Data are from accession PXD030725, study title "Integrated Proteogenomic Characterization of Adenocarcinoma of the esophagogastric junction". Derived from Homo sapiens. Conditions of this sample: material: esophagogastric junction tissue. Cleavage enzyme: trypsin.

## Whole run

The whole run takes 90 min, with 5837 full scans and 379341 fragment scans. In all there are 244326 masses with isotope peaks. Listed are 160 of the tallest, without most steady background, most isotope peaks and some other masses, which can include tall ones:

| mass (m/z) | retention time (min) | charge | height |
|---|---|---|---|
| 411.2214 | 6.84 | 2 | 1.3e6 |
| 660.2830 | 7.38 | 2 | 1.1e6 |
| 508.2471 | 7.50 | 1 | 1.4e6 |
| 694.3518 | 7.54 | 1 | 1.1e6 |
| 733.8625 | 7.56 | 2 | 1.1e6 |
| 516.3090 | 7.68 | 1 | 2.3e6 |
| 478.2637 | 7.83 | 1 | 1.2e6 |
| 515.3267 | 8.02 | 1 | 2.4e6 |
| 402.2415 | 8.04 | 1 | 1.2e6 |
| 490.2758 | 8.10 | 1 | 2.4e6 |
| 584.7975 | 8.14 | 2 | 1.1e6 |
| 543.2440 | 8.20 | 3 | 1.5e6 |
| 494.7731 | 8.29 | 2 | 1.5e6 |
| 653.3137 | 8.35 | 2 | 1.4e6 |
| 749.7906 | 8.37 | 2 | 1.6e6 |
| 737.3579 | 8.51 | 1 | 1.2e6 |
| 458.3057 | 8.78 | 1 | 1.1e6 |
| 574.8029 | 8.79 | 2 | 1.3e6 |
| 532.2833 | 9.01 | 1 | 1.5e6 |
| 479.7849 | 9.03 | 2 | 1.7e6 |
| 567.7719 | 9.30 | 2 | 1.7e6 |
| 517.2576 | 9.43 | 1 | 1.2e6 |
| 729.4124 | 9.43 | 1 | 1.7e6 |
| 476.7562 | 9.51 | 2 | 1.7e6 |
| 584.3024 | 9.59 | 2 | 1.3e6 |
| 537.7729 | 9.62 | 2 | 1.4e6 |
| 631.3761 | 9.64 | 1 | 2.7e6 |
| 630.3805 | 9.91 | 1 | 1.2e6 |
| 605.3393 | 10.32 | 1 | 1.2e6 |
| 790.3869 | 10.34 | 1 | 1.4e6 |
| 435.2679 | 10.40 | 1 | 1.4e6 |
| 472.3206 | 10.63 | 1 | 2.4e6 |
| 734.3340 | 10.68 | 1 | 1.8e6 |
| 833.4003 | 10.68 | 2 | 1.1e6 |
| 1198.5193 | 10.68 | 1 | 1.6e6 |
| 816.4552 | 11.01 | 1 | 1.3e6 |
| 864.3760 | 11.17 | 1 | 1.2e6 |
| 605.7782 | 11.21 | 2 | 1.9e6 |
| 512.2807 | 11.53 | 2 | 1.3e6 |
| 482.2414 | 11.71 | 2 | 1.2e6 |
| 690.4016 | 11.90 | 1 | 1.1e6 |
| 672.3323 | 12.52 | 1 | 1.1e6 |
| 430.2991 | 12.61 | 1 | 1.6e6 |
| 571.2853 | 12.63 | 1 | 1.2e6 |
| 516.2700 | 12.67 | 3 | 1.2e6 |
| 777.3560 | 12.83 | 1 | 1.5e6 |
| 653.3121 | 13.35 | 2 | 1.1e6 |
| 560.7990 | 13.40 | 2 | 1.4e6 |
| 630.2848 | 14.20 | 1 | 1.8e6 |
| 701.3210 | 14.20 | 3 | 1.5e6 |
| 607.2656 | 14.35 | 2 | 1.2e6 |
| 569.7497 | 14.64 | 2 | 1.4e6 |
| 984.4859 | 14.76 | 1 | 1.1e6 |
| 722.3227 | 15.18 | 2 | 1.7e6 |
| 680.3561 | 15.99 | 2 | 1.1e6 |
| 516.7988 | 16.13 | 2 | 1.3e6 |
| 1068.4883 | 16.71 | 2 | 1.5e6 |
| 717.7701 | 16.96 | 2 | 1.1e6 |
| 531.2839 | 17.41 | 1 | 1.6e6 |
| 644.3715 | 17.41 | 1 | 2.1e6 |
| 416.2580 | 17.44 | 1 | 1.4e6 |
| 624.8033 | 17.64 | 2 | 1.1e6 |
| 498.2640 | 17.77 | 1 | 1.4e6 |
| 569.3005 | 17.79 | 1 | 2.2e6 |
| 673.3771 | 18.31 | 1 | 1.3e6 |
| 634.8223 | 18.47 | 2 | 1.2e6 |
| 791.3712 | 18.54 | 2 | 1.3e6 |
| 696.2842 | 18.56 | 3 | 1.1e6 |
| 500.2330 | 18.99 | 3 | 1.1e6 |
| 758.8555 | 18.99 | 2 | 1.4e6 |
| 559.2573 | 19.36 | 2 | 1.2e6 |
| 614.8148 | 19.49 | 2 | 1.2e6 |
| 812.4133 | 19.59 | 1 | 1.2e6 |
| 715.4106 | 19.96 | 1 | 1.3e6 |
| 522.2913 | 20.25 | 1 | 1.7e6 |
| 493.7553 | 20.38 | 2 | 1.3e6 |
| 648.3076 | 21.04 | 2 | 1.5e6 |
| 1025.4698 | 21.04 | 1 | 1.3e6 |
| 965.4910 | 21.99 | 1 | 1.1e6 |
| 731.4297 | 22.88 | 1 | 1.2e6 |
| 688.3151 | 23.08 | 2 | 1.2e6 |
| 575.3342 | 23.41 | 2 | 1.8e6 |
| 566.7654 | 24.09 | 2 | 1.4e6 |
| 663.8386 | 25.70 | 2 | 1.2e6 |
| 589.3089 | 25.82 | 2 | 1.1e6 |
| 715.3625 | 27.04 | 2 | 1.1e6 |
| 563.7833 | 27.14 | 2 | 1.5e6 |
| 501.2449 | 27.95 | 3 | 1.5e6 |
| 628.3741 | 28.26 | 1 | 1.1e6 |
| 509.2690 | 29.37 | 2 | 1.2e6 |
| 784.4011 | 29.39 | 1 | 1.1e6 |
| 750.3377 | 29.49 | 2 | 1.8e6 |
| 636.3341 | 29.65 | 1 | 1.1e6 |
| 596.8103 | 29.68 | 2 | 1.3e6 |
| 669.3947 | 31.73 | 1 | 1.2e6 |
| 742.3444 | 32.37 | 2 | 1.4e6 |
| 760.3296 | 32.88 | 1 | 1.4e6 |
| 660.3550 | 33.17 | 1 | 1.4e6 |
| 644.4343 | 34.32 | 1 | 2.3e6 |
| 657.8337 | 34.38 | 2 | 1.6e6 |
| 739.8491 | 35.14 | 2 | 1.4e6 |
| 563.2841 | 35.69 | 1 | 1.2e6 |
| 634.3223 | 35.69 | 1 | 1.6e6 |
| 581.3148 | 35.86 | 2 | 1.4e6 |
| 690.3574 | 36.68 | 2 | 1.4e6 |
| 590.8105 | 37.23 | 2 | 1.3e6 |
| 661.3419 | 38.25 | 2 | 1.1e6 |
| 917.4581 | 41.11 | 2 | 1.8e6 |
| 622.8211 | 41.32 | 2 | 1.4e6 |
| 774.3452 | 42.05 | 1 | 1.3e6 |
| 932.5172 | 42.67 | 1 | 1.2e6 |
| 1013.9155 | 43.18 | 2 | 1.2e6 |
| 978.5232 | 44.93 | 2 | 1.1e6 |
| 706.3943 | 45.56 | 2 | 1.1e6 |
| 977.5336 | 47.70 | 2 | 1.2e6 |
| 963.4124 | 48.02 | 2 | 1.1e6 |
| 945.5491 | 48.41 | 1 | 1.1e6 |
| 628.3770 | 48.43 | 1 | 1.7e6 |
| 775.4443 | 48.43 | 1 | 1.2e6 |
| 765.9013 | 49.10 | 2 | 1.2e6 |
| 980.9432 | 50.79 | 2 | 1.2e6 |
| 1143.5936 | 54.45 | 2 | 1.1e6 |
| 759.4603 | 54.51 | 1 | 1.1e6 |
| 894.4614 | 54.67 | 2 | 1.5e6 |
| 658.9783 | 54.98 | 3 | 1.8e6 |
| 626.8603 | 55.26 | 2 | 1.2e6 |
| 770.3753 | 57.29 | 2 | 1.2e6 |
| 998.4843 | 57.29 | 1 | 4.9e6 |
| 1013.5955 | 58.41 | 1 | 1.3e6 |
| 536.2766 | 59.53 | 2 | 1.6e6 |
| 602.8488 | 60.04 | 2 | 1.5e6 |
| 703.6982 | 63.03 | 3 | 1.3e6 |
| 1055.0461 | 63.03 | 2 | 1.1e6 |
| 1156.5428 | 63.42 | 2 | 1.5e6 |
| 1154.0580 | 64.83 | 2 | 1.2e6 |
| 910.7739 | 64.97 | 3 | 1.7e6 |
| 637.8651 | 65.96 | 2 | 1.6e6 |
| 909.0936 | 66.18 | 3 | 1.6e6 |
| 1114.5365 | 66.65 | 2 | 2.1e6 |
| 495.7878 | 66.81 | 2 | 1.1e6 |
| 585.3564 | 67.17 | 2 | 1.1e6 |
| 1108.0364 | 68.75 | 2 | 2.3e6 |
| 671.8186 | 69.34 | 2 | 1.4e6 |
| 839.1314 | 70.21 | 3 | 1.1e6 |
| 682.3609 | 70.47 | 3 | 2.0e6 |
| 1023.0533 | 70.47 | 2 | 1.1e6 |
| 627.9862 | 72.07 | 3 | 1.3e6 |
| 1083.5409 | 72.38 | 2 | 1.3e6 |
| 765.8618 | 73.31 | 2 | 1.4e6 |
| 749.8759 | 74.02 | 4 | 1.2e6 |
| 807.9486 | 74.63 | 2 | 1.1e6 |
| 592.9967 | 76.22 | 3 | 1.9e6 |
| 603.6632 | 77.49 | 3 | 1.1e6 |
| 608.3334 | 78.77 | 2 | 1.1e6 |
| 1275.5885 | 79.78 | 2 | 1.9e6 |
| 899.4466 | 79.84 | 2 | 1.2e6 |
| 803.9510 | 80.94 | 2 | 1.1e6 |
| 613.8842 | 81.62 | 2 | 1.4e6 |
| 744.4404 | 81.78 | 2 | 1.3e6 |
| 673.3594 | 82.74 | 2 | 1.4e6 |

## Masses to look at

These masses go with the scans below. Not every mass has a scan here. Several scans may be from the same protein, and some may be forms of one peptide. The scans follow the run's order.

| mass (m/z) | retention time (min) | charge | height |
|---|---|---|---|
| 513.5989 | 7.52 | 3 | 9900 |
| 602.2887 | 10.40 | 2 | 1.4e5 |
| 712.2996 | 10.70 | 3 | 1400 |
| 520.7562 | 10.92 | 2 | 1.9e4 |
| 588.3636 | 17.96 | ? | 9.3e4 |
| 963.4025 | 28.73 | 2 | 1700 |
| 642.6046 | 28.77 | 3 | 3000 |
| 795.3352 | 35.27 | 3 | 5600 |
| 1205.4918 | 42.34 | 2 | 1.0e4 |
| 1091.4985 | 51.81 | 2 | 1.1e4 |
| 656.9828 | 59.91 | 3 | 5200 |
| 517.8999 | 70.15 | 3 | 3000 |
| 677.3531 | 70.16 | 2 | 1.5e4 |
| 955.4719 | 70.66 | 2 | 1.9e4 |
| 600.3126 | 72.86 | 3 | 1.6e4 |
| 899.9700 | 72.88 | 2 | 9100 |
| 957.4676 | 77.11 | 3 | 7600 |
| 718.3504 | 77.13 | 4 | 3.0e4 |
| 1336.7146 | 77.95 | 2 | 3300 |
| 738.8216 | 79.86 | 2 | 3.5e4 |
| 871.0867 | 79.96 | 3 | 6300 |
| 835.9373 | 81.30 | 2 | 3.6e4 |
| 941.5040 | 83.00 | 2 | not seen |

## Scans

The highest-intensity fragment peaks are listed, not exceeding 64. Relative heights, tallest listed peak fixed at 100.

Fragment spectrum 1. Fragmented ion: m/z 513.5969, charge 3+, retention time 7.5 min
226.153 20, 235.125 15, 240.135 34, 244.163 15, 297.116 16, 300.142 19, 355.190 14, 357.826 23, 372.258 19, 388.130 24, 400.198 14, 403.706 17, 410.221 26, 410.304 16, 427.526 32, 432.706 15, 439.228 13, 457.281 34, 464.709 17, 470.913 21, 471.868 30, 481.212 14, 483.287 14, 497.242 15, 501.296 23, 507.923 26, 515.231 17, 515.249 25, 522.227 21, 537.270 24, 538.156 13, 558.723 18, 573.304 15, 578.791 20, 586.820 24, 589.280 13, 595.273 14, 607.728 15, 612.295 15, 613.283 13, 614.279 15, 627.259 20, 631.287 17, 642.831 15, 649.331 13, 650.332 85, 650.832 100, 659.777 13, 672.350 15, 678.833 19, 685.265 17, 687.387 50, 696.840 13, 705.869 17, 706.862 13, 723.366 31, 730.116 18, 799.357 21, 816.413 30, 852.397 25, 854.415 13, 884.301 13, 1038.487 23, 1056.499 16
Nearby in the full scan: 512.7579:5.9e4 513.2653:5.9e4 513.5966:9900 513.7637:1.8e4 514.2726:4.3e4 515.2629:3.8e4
Leading candidate: (pyro)-EKPKEEEWEKPK [0.65]
Protein: Serrate RNA effector molecule homolog (SRRT, Q9BXP5), if the peptide is right
Marked peaks: y2 244.163, y3 372.258, y4 501.296, y5 687.387, y6 816.413, y10²⁺ 650.332, b2 240.135, b6 723.366, b7 852.397, b8 1038.487, b11²⁺ 696.840, y2-H2O 226.153, y4-H2O 483.287, y6-NH3²⁺ 400.198, y8-H2O 1056.499, y11-NH3²⁺ 705.869, p-NH3³⁺ 507.923, internal-EEE 388.130, internal-PKEEE 613.283, internal-PKEEEW 799.357, y10²⁺ isotope 650.832

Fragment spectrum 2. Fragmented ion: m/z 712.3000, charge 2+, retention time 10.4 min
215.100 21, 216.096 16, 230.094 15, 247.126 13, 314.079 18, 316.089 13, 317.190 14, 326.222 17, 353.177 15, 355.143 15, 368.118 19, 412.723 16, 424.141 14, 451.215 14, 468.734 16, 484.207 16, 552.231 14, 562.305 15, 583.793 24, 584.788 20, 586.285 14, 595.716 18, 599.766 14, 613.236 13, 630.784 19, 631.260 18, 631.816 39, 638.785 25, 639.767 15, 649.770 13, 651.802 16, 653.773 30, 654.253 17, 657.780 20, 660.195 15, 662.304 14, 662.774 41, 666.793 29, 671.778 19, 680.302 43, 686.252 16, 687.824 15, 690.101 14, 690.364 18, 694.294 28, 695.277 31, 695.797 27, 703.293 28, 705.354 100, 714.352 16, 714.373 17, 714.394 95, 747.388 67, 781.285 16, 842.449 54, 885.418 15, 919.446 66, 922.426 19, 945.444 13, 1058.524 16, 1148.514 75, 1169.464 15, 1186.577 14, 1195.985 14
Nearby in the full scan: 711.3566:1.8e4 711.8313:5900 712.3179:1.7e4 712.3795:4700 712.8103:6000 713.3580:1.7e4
Leading candidate: M(ox)QGGDGDGGALGHHV [0.99]
Protein: Septin-2 (SEPTIN2, Q15019)
Marked peaks: y5 562.305, y7 690.364, y8 747.388, y10 919.446, y13 1148.514, y14²⁺ 638.785, b13 1169.464, b14²⁺ 653.773, y10-H2O²⁺ 451.215, b7-NH3 660.195, p-CH4SO²⁺ 680.302, p-H2O²⁺ 703.293

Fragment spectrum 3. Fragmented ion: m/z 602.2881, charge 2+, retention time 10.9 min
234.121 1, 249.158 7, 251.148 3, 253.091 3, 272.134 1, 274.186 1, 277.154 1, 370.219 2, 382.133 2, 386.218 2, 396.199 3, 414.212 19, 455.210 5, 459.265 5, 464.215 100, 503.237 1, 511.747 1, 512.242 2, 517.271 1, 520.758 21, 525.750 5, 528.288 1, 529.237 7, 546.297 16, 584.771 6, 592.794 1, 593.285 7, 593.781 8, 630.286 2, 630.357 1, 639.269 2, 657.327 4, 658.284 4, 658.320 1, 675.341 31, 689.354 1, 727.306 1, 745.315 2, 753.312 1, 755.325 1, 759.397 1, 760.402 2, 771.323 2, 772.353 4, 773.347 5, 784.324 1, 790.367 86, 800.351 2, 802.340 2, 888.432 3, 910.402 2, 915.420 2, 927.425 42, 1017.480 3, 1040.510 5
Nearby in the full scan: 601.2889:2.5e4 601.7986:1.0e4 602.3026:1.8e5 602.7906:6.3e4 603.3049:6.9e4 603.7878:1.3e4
Leading candidate: YLHDESGLNR [0.99]
Protein: Septin-2 (SEPTIN2, Q15019)
Marked peaks: y4 459.265, y5 546.297, y6 675.341, y7 790.367, y8 927.425, y8²⁺ 464.215, y9 1040.510, y9²⁺ 520.758, b2 277.154, b3 414.212, b4 529.237, b5 658.284, b6 745.315, b7 802.340, b8 915.420, y2-NH3 272.134, y5-H2O 528.288, y6-H2O 657.327, y6-NH3 658.320, y7-H2O 772.353, y7-NH3 773.347, y8-NH3 910.402, y8-H2O²⁺ 455.210, y9-H2O²⁺ 511.747, y9-NH3²⁺ 512.242, b3-H2O 396.199, b6-H2O 727.306, b7-H2O 784.324, a2 249.158, a3 386.218, a5 630.286, p-H2O²⁺ 593.285, p-NH3²⁺ 593.781, internal-LH 251.148, internal-HD 253.091, internal-HDE 382.133

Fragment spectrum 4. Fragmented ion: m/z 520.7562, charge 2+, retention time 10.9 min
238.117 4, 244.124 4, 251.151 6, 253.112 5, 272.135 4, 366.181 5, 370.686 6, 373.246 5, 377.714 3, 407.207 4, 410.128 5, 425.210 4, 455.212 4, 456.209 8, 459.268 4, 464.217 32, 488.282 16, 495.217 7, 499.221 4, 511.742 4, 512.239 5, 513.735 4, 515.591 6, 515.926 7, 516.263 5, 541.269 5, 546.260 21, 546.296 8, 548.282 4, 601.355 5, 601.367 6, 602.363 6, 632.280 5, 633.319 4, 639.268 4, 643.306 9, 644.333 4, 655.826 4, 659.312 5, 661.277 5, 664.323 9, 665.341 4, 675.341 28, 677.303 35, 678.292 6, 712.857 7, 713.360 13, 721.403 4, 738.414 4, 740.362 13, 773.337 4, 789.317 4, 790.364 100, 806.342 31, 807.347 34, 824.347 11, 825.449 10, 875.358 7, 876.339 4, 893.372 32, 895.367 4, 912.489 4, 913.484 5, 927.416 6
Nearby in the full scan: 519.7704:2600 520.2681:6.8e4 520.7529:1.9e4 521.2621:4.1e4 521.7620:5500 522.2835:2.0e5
Compared with scan 3, this peptide measures about 163.06 Da lighter. Shared peaks include scan 3's y4, y5, y6, y7, y8 and y8²⁺. Moved by the same mass: scan 3's b3 to 251.151 (b2 here), b4 to 366.181 (b3 here), b5 to 495.217 (b4 here), b7 to 639.268 (b6 here).
Leading candidate: LHDESGLNR [0.99]
Protein: Septin-2 (SEPTIN2, Q15019)
Marked peaks: y4 459.268, y5 546.296, y6 675.341, y7 790.364, y8 927.416, y8²⁺ 464.217, b2 251.151, b3 366.181, b4 495.217, b6 639.268, y2-NH3 272.135, y7-NH3 773.337, y8-H2O²⁺ 455.212, p-NH3²⁺ 512.239

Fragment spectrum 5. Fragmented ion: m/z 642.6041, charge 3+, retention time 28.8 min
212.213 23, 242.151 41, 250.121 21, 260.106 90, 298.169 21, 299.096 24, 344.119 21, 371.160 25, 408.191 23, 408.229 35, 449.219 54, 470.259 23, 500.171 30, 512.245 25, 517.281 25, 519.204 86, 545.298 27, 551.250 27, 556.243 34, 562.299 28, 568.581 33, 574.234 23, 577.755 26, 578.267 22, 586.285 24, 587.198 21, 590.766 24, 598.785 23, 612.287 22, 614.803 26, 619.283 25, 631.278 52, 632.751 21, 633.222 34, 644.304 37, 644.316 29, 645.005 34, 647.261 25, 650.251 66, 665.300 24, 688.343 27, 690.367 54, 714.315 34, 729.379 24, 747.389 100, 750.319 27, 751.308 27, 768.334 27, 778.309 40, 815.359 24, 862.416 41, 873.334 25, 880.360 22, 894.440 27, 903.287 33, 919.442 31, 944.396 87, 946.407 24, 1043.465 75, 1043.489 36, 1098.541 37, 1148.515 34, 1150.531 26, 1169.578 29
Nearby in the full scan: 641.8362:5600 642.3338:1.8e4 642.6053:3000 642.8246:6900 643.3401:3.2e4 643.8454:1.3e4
Relative to scan 2, this peptide measures about 502.21 Da heavier. Recurring here: that scan's y5, y7, y8, y10 and y13.
Leading candidate: MQMQMQGGDGDGGALGHHV [0.99]
Protein: Septin-2 (SEPTIN2, Q15019)
Marked peaks: y4 449.219, y5 562.299, y7 690.367, y8 747.389, y9 862.416, y10 919.442, y13 1148.515, y16²⁺ 768.334, y17³⁺ 556.243, b2 260.106, b4 519.204, b5 650.251, b6 778.309, b5-NH3 633.222, internal-GAL 242.151

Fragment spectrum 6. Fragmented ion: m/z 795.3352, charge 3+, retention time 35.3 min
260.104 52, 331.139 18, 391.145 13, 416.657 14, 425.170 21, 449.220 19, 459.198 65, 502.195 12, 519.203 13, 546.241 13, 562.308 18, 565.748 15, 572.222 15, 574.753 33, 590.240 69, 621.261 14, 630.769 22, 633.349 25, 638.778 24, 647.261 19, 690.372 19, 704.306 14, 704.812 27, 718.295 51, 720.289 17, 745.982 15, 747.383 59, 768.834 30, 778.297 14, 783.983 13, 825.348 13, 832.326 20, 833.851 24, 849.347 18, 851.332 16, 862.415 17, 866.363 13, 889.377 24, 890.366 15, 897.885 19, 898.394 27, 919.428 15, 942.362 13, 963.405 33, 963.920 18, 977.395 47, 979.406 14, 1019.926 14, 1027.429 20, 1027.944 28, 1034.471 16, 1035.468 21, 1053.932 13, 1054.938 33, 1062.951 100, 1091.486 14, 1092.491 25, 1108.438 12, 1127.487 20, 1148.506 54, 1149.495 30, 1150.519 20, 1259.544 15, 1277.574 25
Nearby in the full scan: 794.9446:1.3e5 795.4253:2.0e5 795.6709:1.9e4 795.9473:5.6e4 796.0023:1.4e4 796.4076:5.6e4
Compared with scan 5, the neutral mass is about 458.19 Da heavier. The peaks in common include that scan's b2, y4, y5, y7, y8, y9, y10 and y13. Moved by the same mass: that scan's b4 to 977.395 (b8 here), b5 to 1108.438 (b9 here).
Leading candidate: MQAQMQMQMQGGDGDGGALGHHV [0.99]
Protein: Septin-2 (SEPTIN2, Q15019)
Marked peaks: y4 449.220, y5 562.308, y6 633.349, y7 690.372, y8 747.383, y9 862.415, y10 919.428, y11 1034.471, y12 1091.486, y12²⁺ 546.241, y13 1148.506, y13²⁺ 574.753, y14²⁺ 638.778, y15²⁺ 704.306, y17²⁺ 833.851, y18²⁺ 897.885, y19²⁺ 963.405, y20²⁺ 1027.429, y21²⁺ 1062.951, b2 260.104, b3 331.139, b4 459.198, b5 590.240, b6 718.295, b7 849.347, b8 977.395, b9 1108.438, y13-H2O²⁺ 565.748, y14-NH3 1259.544, y17-NH3²⁺ 825.348, y18-NH3²⁺ 889.377, y21-H2O²⁺ 1053.932, b5-H2O 572.222, b7-NH3 832.326, internal-MQM 391.145, internal-QMQM 519.203, y18²⁺ isotope 898.394

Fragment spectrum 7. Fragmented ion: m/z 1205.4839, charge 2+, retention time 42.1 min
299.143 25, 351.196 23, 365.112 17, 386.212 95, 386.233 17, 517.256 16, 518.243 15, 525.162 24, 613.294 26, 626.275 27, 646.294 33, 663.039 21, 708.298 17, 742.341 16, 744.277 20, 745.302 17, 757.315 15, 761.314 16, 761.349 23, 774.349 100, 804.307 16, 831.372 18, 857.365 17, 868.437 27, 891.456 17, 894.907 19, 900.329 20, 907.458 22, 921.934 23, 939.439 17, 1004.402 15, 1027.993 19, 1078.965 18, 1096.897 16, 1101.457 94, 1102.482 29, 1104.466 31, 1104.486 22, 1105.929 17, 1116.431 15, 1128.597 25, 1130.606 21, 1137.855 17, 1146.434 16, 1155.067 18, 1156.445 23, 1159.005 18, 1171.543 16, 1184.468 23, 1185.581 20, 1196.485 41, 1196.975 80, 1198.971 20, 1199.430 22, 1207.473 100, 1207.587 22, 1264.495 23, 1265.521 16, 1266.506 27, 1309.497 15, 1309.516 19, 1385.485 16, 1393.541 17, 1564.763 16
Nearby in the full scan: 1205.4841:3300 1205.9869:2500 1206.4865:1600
Leading candidate: SLDYYNTC(cam)EYPNEDEMPNR [0.99]
Protein: Serrate RNA effector molecule homolog (SRRT, Q9BXP5)
Marked peaks: y3 386.212, y4 517.256, y5 646.294, y6 761.314, y8 1004.402, y9 1101.457, b7 857.365, b9 1146.434, b10 1309.497, y17-NH3²⁺ 1096.897, p-H2O²⁺ 1196.485, p-NH3²⁺ 1196.975

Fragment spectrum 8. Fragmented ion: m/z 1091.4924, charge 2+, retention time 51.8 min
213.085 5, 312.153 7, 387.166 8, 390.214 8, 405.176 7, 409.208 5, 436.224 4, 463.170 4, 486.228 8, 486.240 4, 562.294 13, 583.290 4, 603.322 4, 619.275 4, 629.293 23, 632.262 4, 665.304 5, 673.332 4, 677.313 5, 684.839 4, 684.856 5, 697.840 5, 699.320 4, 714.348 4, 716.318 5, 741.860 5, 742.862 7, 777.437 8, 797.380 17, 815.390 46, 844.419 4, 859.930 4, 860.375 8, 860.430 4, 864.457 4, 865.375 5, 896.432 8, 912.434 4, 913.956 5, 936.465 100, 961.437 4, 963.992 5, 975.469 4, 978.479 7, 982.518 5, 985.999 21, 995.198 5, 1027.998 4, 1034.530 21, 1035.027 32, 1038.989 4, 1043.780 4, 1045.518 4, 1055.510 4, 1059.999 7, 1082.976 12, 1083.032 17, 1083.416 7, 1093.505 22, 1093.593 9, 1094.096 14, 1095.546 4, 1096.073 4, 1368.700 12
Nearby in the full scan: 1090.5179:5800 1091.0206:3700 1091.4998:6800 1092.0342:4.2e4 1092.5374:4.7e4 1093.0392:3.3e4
Leading candidate: M(ox)QDLQEVTQDLHYENFR [0.55]
Protein: Septin-2 (SEPTIN2, Q15019), if the peptide is right
Marked peaks: y3 436.224, y7 978.479, y8 1093.505, y14²⁺ 896.432, b5 632.262, b7 860.375, b8 961.437, b14-NH3²⁺ 865.375, p-NH3²⁺ 1082.976

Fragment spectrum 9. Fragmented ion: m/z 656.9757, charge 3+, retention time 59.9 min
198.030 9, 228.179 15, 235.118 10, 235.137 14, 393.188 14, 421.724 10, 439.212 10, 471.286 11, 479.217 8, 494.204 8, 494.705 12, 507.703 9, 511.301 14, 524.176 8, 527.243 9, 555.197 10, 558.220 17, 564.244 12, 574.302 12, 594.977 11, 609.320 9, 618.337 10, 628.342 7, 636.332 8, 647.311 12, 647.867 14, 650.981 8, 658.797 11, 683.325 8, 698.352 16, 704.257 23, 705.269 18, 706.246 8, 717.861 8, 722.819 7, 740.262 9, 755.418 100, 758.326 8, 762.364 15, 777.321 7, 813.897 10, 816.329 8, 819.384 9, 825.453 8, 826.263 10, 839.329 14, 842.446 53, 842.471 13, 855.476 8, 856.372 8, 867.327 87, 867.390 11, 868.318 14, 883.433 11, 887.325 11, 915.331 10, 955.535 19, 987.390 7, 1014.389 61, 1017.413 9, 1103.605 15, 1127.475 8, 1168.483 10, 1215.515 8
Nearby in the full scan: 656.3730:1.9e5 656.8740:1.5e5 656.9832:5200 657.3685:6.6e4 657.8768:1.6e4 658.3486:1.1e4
Leading candidate: VHC(cam)C(cam)FYFISPFGHGLK [0.90]
Protein: Septin-2 (SEPTIN2, Q15019)
Marked peaks: y5 511.301, y7 755.418, y8 842.446, y8²⁺ 421.724, y9 955.535, b5 704.257, b6 867.327, b7 1014.389, b7²⁺ 507.703, b8 1127.475, b8²⁺ 564.244, b12²⁺ 758.326, y12-NH3²⁺ 698.352, a6 839.329, p-H2O³⁺ 650.981

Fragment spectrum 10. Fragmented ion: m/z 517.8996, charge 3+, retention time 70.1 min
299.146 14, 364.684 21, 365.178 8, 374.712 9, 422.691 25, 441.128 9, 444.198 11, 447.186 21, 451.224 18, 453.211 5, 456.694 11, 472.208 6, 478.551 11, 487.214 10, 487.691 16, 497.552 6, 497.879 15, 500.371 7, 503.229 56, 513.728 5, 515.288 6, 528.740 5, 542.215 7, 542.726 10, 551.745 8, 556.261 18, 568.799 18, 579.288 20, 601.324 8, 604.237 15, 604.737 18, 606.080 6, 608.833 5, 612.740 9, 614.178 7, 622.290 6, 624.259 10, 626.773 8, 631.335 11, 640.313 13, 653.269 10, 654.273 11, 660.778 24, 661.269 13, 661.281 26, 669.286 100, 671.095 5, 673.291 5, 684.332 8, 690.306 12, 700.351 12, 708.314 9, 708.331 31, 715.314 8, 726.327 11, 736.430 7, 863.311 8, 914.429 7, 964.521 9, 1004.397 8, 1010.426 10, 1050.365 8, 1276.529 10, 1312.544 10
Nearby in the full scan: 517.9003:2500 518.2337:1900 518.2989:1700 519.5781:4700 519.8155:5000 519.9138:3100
Leading candidate: TIISYIDEQFER with a calcium ion in place of two protons (+37.947 Da); the site is not settled [0.90]
Protein: Septin-2 (SEPTIN2, Q15019)
Marked peaks: y3 451.224, y4 579.288, y5 708.331, y7²⁺ 487.691, y9²⁺ 612.740, y10²⁺ 669.286, y5-H2O 690.306, y9-NH3²⁺ 604.237, y10-NH3²⁺ 660.778, y9-NH3²⁺ isotope 604.737, y10-NH3²⁺ isotope 661.281

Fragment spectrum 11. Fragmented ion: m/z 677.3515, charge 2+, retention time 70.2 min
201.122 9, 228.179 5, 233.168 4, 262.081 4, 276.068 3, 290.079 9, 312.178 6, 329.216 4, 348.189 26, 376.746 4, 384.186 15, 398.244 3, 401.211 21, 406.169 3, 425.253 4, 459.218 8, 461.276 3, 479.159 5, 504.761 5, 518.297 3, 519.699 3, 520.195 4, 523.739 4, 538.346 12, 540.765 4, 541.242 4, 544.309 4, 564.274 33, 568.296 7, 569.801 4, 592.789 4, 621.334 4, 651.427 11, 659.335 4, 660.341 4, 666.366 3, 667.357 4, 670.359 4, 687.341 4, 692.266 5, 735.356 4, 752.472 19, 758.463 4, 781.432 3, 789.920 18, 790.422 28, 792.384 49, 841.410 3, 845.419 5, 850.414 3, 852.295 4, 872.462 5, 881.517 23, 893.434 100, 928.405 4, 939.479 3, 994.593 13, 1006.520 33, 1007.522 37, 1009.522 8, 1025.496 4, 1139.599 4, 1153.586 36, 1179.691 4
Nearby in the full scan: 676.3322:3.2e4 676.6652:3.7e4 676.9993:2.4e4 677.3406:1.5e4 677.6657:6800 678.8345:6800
Leading candidate: SLFLTDLYPER [0.99]
Protein: Septin-2 (SEPTIN2, Q15019)
Marked peaks: y3 401.211, y4 564.274, y6 792.384, y7 893.434, y8 1006.520, y9 1153.586, b2 201.122, b3 348.189, b4 461.276, b7 790.422, y3-NH3 384.186, y5-NH3 660.341, y9-H2O²⁺ 568.296, b5-H2O 544.309, b6-H2O 659.335, y8 isotope 1007.522

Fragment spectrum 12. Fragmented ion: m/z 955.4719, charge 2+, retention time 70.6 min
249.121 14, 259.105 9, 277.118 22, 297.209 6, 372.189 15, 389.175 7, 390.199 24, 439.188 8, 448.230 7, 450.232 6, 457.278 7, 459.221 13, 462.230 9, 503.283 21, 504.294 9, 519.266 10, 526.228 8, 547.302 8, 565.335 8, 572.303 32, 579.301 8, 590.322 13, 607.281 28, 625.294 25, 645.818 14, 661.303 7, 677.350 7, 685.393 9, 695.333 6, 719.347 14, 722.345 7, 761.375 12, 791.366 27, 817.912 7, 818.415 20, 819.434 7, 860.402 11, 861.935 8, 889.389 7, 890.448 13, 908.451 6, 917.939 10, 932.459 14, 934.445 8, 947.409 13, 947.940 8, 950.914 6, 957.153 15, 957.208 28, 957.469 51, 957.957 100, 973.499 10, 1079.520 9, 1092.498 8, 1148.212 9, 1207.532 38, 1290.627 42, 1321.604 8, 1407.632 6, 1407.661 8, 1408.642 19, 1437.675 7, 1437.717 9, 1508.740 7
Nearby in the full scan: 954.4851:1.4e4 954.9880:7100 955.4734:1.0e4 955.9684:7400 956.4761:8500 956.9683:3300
Leading candidate: EFLLSLDDSVDETEAVK [0.99]
Protein: Serrate RNA effector molecule homolog (SRRT, Q9BXP5)
Marked peaks: y5 547.302, y7 791.366, y8 890.448, y10 1092.498, y11 1207.532, y13 1407.661, b2 277.118, b3 390.199, b4 503.283, b5 590.322, b7 818.415, y13-H2O²⁺ 695.333, b2-H2O 259.105, b3-H2O 372.189, b5-H2O 572.303, b6-H2O 685.393, a2 249.121

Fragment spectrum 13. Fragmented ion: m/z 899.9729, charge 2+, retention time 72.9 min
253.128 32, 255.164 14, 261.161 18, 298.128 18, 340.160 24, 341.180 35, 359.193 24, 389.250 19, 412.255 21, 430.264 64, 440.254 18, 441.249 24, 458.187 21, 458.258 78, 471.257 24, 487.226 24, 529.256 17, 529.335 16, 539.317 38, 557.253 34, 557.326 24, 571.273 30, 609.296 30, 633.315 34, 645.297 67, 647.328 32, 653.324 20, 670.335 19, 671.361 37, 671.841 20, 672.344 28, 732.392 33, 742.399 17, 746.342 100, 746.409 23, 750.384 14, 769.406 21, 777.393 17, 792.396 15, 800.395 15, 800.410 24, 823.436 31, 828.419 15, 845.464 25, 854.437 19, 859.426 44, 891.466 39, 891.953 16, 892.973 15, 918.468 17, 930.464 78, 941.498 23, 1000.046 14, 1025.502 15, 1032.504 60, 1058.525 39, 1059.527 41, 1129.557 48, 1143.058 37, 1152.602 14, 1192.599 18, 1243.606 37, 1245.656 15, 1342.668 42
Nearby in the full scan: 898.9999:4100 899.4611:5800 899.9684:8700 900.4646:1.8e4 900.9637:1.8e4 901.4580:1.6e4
Leading candidate: KGFEFTLMVVGESGLGK [0.90]
Protein: Septin-2 (SEPTIN2, Q15019)
Marked peaks: y7 647.328, y9 845.464, b5 609.296, b7 823.436, b10 1152.602, b11-NH3 1192.599

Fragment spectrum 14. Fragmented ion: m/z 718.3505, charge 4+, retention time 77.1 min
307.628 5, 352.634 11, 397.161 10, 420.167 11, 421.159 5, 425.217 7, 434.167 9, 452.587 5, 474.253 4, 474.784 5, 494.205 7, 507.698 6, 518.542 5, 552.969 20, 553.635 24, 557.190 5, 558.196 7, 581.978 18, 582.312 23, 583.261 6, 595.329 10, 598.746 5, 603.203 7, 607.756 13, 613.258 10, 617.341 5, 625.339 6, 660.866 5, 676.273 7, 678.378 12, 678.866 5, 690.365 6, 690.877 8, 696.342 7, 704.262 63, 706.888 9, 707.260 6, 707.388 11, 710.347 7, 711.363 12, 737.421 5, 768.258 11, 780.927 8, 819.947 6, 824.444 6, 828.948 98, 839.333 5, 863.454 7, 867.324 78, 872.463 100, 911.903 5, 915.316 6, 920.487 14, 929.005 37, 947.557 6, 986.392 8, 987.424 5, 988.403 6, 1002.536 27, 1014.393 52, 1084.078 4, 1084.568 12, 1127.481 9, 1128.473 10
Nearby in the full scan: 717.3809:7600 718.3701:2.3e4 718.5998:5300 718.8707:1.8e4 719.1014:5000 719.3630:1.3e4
Relative to scan 9, this peptide measures about 901.47 Da heavier. Shared peaks include scan 9's b5, b6, b7, b7²⁺ and b8. Shifted by that mass, divided by the ion's charge: scan 9's y8²⁺ to 872.463 (y16²⁺ here).
Leading candidate: VHC(cam)C(cam)FYFISPFGHGLKPLDVAFMK [0.99]
Protein: Septin-2 (SEPTIN2, Q15019)
Marked peaks: y3 425.217, y5 595.329, y6 710.347, y8 920.487, y12²⁺ 678.378, y12³⁺ 452.587, y13²⁺ 706.888, y15²⁺ 828.948, y15³⁺ 552.969, y16²⁺ 872.463, y16³⁺ 581.978, y17²⁺ 929.005, y18²⁺ 1002.536, y19²⁺ 1084.078, b3 397.161, b4 557.190, b5 704.262, b5²⁺ 352.634, b6 867.324, b6²⁺ 434.167, b7 1014.393, b7²⁺ 507.698, b8 1127.481, b9²⁺ 607.756, b15²⁺ 911.903, y15-H2O²⁺ 819.947, y16-H2O²⁺ 863.454, b9-H2O²⁺ 598.746, a6 839.333, a7 986.392, y16³⁺ isotope 582.312, y13²⁺ isotope 707.388

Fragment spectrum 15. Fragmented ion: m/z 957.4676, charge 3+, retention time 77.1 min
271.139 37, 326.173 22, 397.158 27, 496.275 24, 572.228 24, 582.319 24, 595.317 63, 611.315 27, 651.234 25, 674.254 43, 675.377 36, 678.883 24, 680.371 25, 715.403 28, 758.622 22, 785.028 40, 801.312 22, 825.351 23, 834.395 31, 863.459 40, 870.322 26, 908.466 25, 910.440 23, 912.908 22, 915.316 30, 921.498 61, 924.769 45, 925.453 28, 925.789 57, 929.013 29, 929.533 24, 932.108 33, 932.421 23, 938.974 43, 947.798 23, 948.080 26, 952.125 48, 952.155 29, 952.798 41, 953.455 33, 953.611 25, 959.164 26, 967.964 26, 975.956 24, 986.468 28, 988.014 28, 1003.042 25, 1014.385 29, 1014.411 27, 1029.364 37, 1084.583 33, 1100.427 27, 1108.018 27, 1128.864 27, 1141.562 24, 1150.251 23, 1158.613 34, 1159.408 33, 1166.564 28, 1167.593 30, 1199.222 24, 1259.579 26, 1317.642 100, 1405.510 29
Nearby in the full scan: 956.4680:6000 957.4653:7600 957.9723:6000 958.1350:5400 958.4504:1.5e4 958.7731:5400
Same neutral mass as scan 14, in a different charge state and at about the same time. Recurring here: that scan's b3, b7, y5 and y17²⁺.
Leading candidate: VHC(cam)C(cam)FYFISPFGHGLKPLDVAFMK [0.60]
Protein: Septin-2 (SEPTIN2, Q15019), if the peptide is right
Marked peaks: y5 595.317, y17²⁺ 929.013, y22²⁺ 1317.642, b3 397.158, b7 1014.385, b16²⁺ 975.956, y16-H2O²⁺ 863.459

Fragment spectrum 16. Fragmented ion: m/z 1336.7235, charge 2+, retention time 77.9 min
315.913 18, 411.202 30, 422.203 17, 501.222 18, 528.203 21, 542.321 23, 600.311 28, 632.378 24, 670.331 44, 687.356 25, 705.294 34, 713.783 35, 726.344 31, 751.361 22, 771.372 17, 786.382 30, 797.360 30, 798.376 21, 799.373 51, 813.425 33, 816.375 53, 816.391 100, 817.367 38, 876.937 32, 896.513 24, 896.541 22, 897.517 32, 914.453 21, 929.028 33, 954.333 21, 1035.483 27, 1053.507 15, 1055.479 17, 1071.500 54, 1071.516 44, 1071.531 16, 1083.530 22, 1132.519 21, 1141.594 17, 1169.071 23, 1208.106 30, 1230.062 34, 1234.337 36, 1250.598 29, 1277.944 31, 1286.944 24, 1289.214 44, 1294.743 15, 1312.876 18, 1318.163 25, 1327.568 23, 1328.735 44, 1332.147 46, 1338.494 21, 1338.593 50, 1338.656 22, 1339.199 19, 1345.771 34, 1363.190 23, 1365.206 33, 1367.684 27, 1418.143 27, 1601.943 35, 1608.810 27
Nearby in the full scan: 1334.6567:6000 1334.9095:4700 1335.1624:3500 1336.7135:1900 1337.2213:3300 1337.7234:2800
Leading candidate: TQLWASEPGTPPLPTSLPSQNPILK [0.90]
Protein: Serrate RNA effector molecule homolog (SRRT, Q9BXP5)
Marked peaks: y8 896.513, y12 1294.743, y15 1601.943, y18²⁺ 929.028, b5 600.311, b6 687.356, b7 816.391, b10 1071.516, b6-NH3 670.331, b7-H2O 798.376, b7-NH3 799.373, b10-H2O 1053.507

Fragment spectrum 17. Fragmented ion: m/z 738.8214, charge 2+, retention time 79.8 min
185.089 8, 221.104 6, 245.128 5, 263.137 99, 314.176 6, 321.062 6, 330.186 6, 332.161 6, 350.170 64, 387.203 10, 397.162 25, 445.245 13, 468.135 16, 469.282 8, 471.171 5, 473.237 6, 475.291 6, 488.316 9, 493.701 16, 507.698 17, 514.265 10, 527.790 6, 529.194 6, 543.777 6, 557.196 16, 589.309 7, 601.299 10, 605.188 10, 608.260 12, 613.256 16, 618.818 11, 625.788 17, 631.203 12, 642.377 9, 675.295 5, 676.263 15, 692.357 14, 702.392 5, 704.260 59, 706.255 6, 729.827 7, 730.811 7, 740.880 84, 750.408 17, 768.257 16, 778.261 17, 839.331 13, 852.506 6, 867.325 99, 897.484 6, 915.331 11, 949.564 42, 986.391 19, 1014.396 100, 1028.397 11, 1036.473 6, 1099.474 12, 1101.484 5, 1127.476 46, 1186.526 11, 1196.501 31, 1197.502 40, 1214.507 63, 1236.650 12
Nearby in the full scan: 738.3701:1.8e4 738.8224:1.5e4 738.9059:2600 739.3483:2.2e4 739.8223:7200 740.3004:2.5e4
Relative to scan 9, this peptide measures about 492.28 Da lighter. Shared peaks include scan 9's b5, b6, b7, b7²⁺ and b8. Shifted by that mass: that scan's y7 to 263.137 (y2 here), y8 to 350.170 (y3 here).
Leading candidate: VHC(cam)C(cam)FYFISPF [0.99]
Protein: Septin-2 (SEPTIN2, Q15019)
Marked peaks: y2 263.137, y3 350.170, b3 397.162, b4 557.196, b5 704.260, b6 867.325, b7 1014.396, b7²⁺ 507.698, b8 1127.476, b9 1214.507, y2-H2O 245.128, y3-H2O 332.161, y4-H2O 445.245, b9-H2O 1196.501, a5 676.263, a6 839.331, a7 986.391, a8 1099.474, p-H2O²⁺ 729.827, internal-C(cam)C(cam)F 468.135, internal-C(cam)FY 471.171, b9-H2O isotope 1197.502

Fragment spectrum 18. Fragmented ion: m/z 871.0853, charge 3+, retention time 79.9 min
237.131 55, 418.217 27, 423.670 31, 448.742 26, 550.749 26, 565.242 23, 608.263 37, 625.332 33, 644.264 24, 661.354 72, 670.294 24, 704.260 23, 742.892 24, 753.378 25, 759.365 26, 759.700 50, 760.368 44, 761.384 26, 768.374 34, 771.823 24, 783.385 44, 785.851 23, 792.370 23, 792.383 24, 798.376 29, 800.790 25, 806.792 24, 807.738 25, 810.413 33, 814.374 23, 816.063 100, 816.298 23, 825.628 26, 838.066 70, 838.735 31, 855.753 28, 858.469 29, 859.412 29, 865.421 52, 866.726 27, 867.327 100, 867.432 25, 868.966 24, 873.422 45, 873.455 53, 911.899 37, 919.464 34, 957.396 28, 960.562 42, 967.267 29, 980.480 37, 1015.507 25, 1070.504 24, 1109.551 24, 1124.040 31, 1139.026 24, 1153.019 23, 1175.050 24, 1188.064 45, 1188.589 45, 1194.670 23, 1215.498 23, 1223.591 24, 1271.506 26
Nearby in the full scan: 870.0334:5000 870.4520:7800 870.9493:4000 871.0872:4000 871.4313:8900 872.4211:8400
Compared with scan 14, this peptide measures about 259.14 Da lighter. The peaks in common include that scan's b5, b6 and b15²⁺. Shifted by that mass, divided by the ion's charge: scan 14's y8 to 661.354 (y6 here), y16²⁺ to 742.892 (y14²⁺ here).
Leading candidate: VHC(cam)C(cam)FYFISPFGHGLKPLDVAF [0.80]
Protein: Septin-2 (SEPTIN2, Q15019), if the peptide is right
Marked peaks: y6 661.354, y14²⁺ 742.892, y21³⁺ 838.066, b2 237.131, b5 704.260, b6 867.327, b15²⁺ 911.899, b20²⁺ 1188.064, b21²⁺ 1223.591, p-NH3³⁺ 865.421

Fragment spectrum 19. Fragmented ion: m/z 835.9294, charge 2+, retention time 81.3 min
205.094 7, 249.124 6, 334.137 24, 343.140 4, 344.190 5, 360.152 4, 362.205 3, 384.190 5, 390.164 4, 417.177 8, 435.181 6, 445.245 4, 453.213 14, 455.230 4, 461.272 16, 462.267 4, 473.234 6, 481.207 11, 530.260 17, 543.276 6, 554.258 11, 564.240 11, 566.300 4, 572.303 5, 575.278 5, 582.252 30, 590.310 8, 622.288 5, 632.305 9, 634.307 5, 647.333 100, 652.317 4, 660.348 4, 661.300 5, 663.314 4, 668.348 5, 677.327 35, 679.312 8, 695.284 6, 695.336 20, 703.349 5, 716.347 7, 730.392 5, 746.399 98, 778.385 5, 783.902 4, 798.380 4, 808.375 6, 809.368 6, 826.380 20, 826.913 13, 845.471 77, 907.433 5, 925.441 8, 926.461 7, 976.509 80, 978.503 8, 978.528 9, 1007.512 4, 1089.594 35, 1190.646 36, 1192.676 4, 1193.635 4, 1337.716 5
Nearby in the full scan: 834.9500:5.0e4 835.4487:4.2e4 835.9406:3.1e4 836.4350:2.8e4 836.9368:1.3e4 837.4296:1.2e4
Relative to scan 13, the neutral mass is about 128.09 Da lighter. The peaks in common include scan 13's y7 and y9. Shifted by that mass: that scan's b5 to 481.207 (b4 here), b7 to 695.336 (b6 here).
Leading candidate: GFEFTLMVVGESGLGK [0.99]
Protein: Septin-2 (SEPTIN2, Q15019) (or a close relative)
Marked peaks: y5 461.272, y6 590.310, y7 647.333, y8 746.399, y9 845.471, y10 976.509, y11 1089.594, y12 1190.646, y13 1337.716, b2 205.094, b3 334.137, b4 481.207, b5 582.252, b6 695.336, b7 826.380, b8 925.441, y6-H2O 572.303, y13-H2O²⁺ 660.348, b5-H2O 564.240, b6-H2O 677.327, b7-H2O 808.375, b8-H2O 907.433, a4 453.213, a5 554.258, a7 798.380, p-H2O²⁺ 826.913, internal-FT 249.124, internal-FTL 362.205, internal-TLMV 445.245

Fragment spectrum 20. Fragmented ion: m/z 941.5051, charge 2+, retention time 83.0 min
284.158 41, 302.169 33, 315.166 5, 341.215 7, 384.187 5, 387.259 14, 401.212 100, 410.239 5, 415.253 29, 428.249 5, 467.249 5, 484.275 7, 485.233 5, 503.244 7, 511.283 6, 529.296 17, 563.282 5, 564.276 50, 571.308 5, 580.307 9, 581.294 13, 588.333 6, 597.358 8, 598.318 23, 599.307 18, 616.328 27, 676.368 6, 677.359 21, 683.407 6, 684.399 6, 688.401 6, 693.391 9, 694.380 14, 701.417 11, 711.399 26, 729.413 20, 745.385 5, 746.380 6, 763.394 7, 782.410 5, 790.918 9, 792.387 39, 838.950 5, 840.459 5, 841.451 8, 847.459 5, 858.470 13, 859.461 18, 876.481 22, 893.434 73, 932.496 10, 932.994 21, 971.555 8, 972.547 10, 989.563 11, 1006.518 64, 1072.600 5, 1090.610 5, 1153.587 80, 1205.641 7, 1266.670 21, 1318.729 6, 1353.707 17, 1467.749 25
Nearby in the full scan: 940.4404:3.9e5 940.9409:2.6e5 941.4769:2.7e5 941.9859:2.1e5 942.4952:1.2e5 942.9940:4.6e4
Relative to scan 11, the neutral mass is about 528.31 Da heavier. The peaks in common include scan 11's y3, y4, y6, y7, y8 and y9. Moved by the same mass: scan 11's b2 to 729.413 (b7 here), b3 to 876.481 (b8 here), b4 to 989.563 (b9 here), b7 to 1318.729 (b12 here).
Leading candidate: STLINSLFLTDLYPER [0.99]
Protein: Septin-2 (SEPTIN2, Q15019)
Marked peaks: y3 401.212, y4 564.276, y5 677.359, y6 792.387, y7 893.434, y8 1006.518, y9 1153.587, y10 1266.670, y11 1353.707, y12 1467.749, y13²⁺ 790.918, y14²⁺ 847.459, b3 302.169, b4 415.253, b5 529.296, b6 616.328, b7 729.413, b8 876.481, b9 989.563, b10 1090.610, b11 1205.641, b12 1318.729, y3-NH3 384.187, y13-NH3²⁺ 782.410, y14-NH3²⁺ 838.950, b3-H2O 284.158, b5-H2O 511.283, b6-H2O 598.318, b6-NH3 599.307, b7-H2O 711.399, b8-H2O 858.470, b8-NH3 859.461, b9-H2O 971.555, b10-H2O 1072.600, a4 387.259, a6 588.333, a7 701.417, p-H2O²⁺ 932.496, p-NH3²⁺ 932.994, internal-INS 315.166, internal-LIN 341.215, internal-LINS 428.249

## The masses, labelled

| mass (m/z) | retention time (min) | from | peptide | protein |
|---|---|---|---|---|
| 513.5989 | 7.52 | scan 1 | (pyro)-EKPKEEEWEKPK (uncertain) | SRRT, if the peptide is right |
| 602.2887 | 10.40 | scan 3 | YLHDESGLNR | SEPTIN2 |
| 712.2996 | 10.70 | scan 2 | M(ox)QGGDGDGGALGHHV | SEPTIN2 |
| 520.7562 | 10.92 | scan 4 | LHDESGLNR | SEPTIN2 |
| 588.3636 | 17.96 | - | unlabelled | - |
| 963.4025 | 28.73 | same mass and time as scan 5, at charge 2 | MQMQMQGGDGDGGALGHHV | SEPTIN2 |
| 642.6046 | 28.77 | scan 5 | MQMQMQGGDGDGGALGHHV | SEPTIN2 |
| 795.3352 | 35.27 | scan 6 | MQAQMQMQMQGGDGDGGALGHHV | SEPTIN2 |
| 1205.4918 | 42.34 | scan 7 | SLDYYNTC(cam)EYPNEDEMPNR | SRRT |
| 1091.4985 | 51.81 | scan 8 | M(ox)QDLQEVTQDLHYENFR (uncertain) | SEPTIN2, if the peptide is right |
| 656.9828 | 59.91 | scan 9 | VHC(cam)C(cam)FYFISPFGHGLK | SEPTIN2 |
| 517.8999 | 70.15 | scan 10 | TIISYIDEQFER and a calcium ion in place of two protons (+37.947 Da), position not fixed by the fragments | SEPTIN2 |
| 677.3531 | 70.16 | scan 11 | SLFLTDLYPER | SEPTIN2 |
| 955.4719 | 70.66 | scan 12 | EFLLSLDDSVDETEAVK | SRRT |
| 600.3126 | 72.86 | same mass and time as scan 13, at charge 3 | KGFEFTLMVVGESGLGK | SEPTIN2 |
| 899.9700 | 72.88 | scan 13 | KGFEFTLMVVGESGLGK | SEPTIN2 |
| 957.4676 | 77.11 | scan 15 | VHC(cam)C(cam)FYFISPFGHGLKPLDVAFMK (uncertain) | SEPTIN2, if the peptide is right |
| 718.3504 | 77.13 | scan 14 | VHC(cam)C(cam)FYFISPFGHGLKPLDVAFMK | SEPTIN2 |
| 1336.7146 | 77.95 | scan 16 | TQLWASEPGTPPLPTSLPSQNPILK | SRRT |
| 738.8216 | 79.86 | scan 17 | VHC(cam)C(cam)FYFISPF | SEPTIN2 |
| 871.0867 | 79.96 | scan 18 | VHC(cam)C(cam)FYFISPFGHGLKPLDVAF (uncertain) | SEPTIN2, if the peptide is right |
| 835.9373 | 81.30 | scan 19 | GFEFTLMVVGESGLGK | SEPTIN2 (or a close relative) |
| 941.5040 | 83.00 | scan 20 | STLINSLFLTDLYPER | SEPTIN2 |

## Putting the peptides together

- Scans 2, 3, 4, 5, 6, 9, 10, 11, 13, 14, 17, 19 and 20: 13 peptides of Septin-2 (SEPTIN2, Q15019). These scans cover residues 34-66, 117-138, 146-169 and 339-361 of its 361 residues. 1 of the peptides could also come from a close relative. Scans 8, 15 and 18 may belong here too.
- Scans 7, 12 and 16: 3 peptides of Serrate RNA effector molecule homolog (SRRT, Q9BXP5). These scans cover residues 154-170, 535-559 and 621-639 of its 876 residues. Scan 1 may belong here too.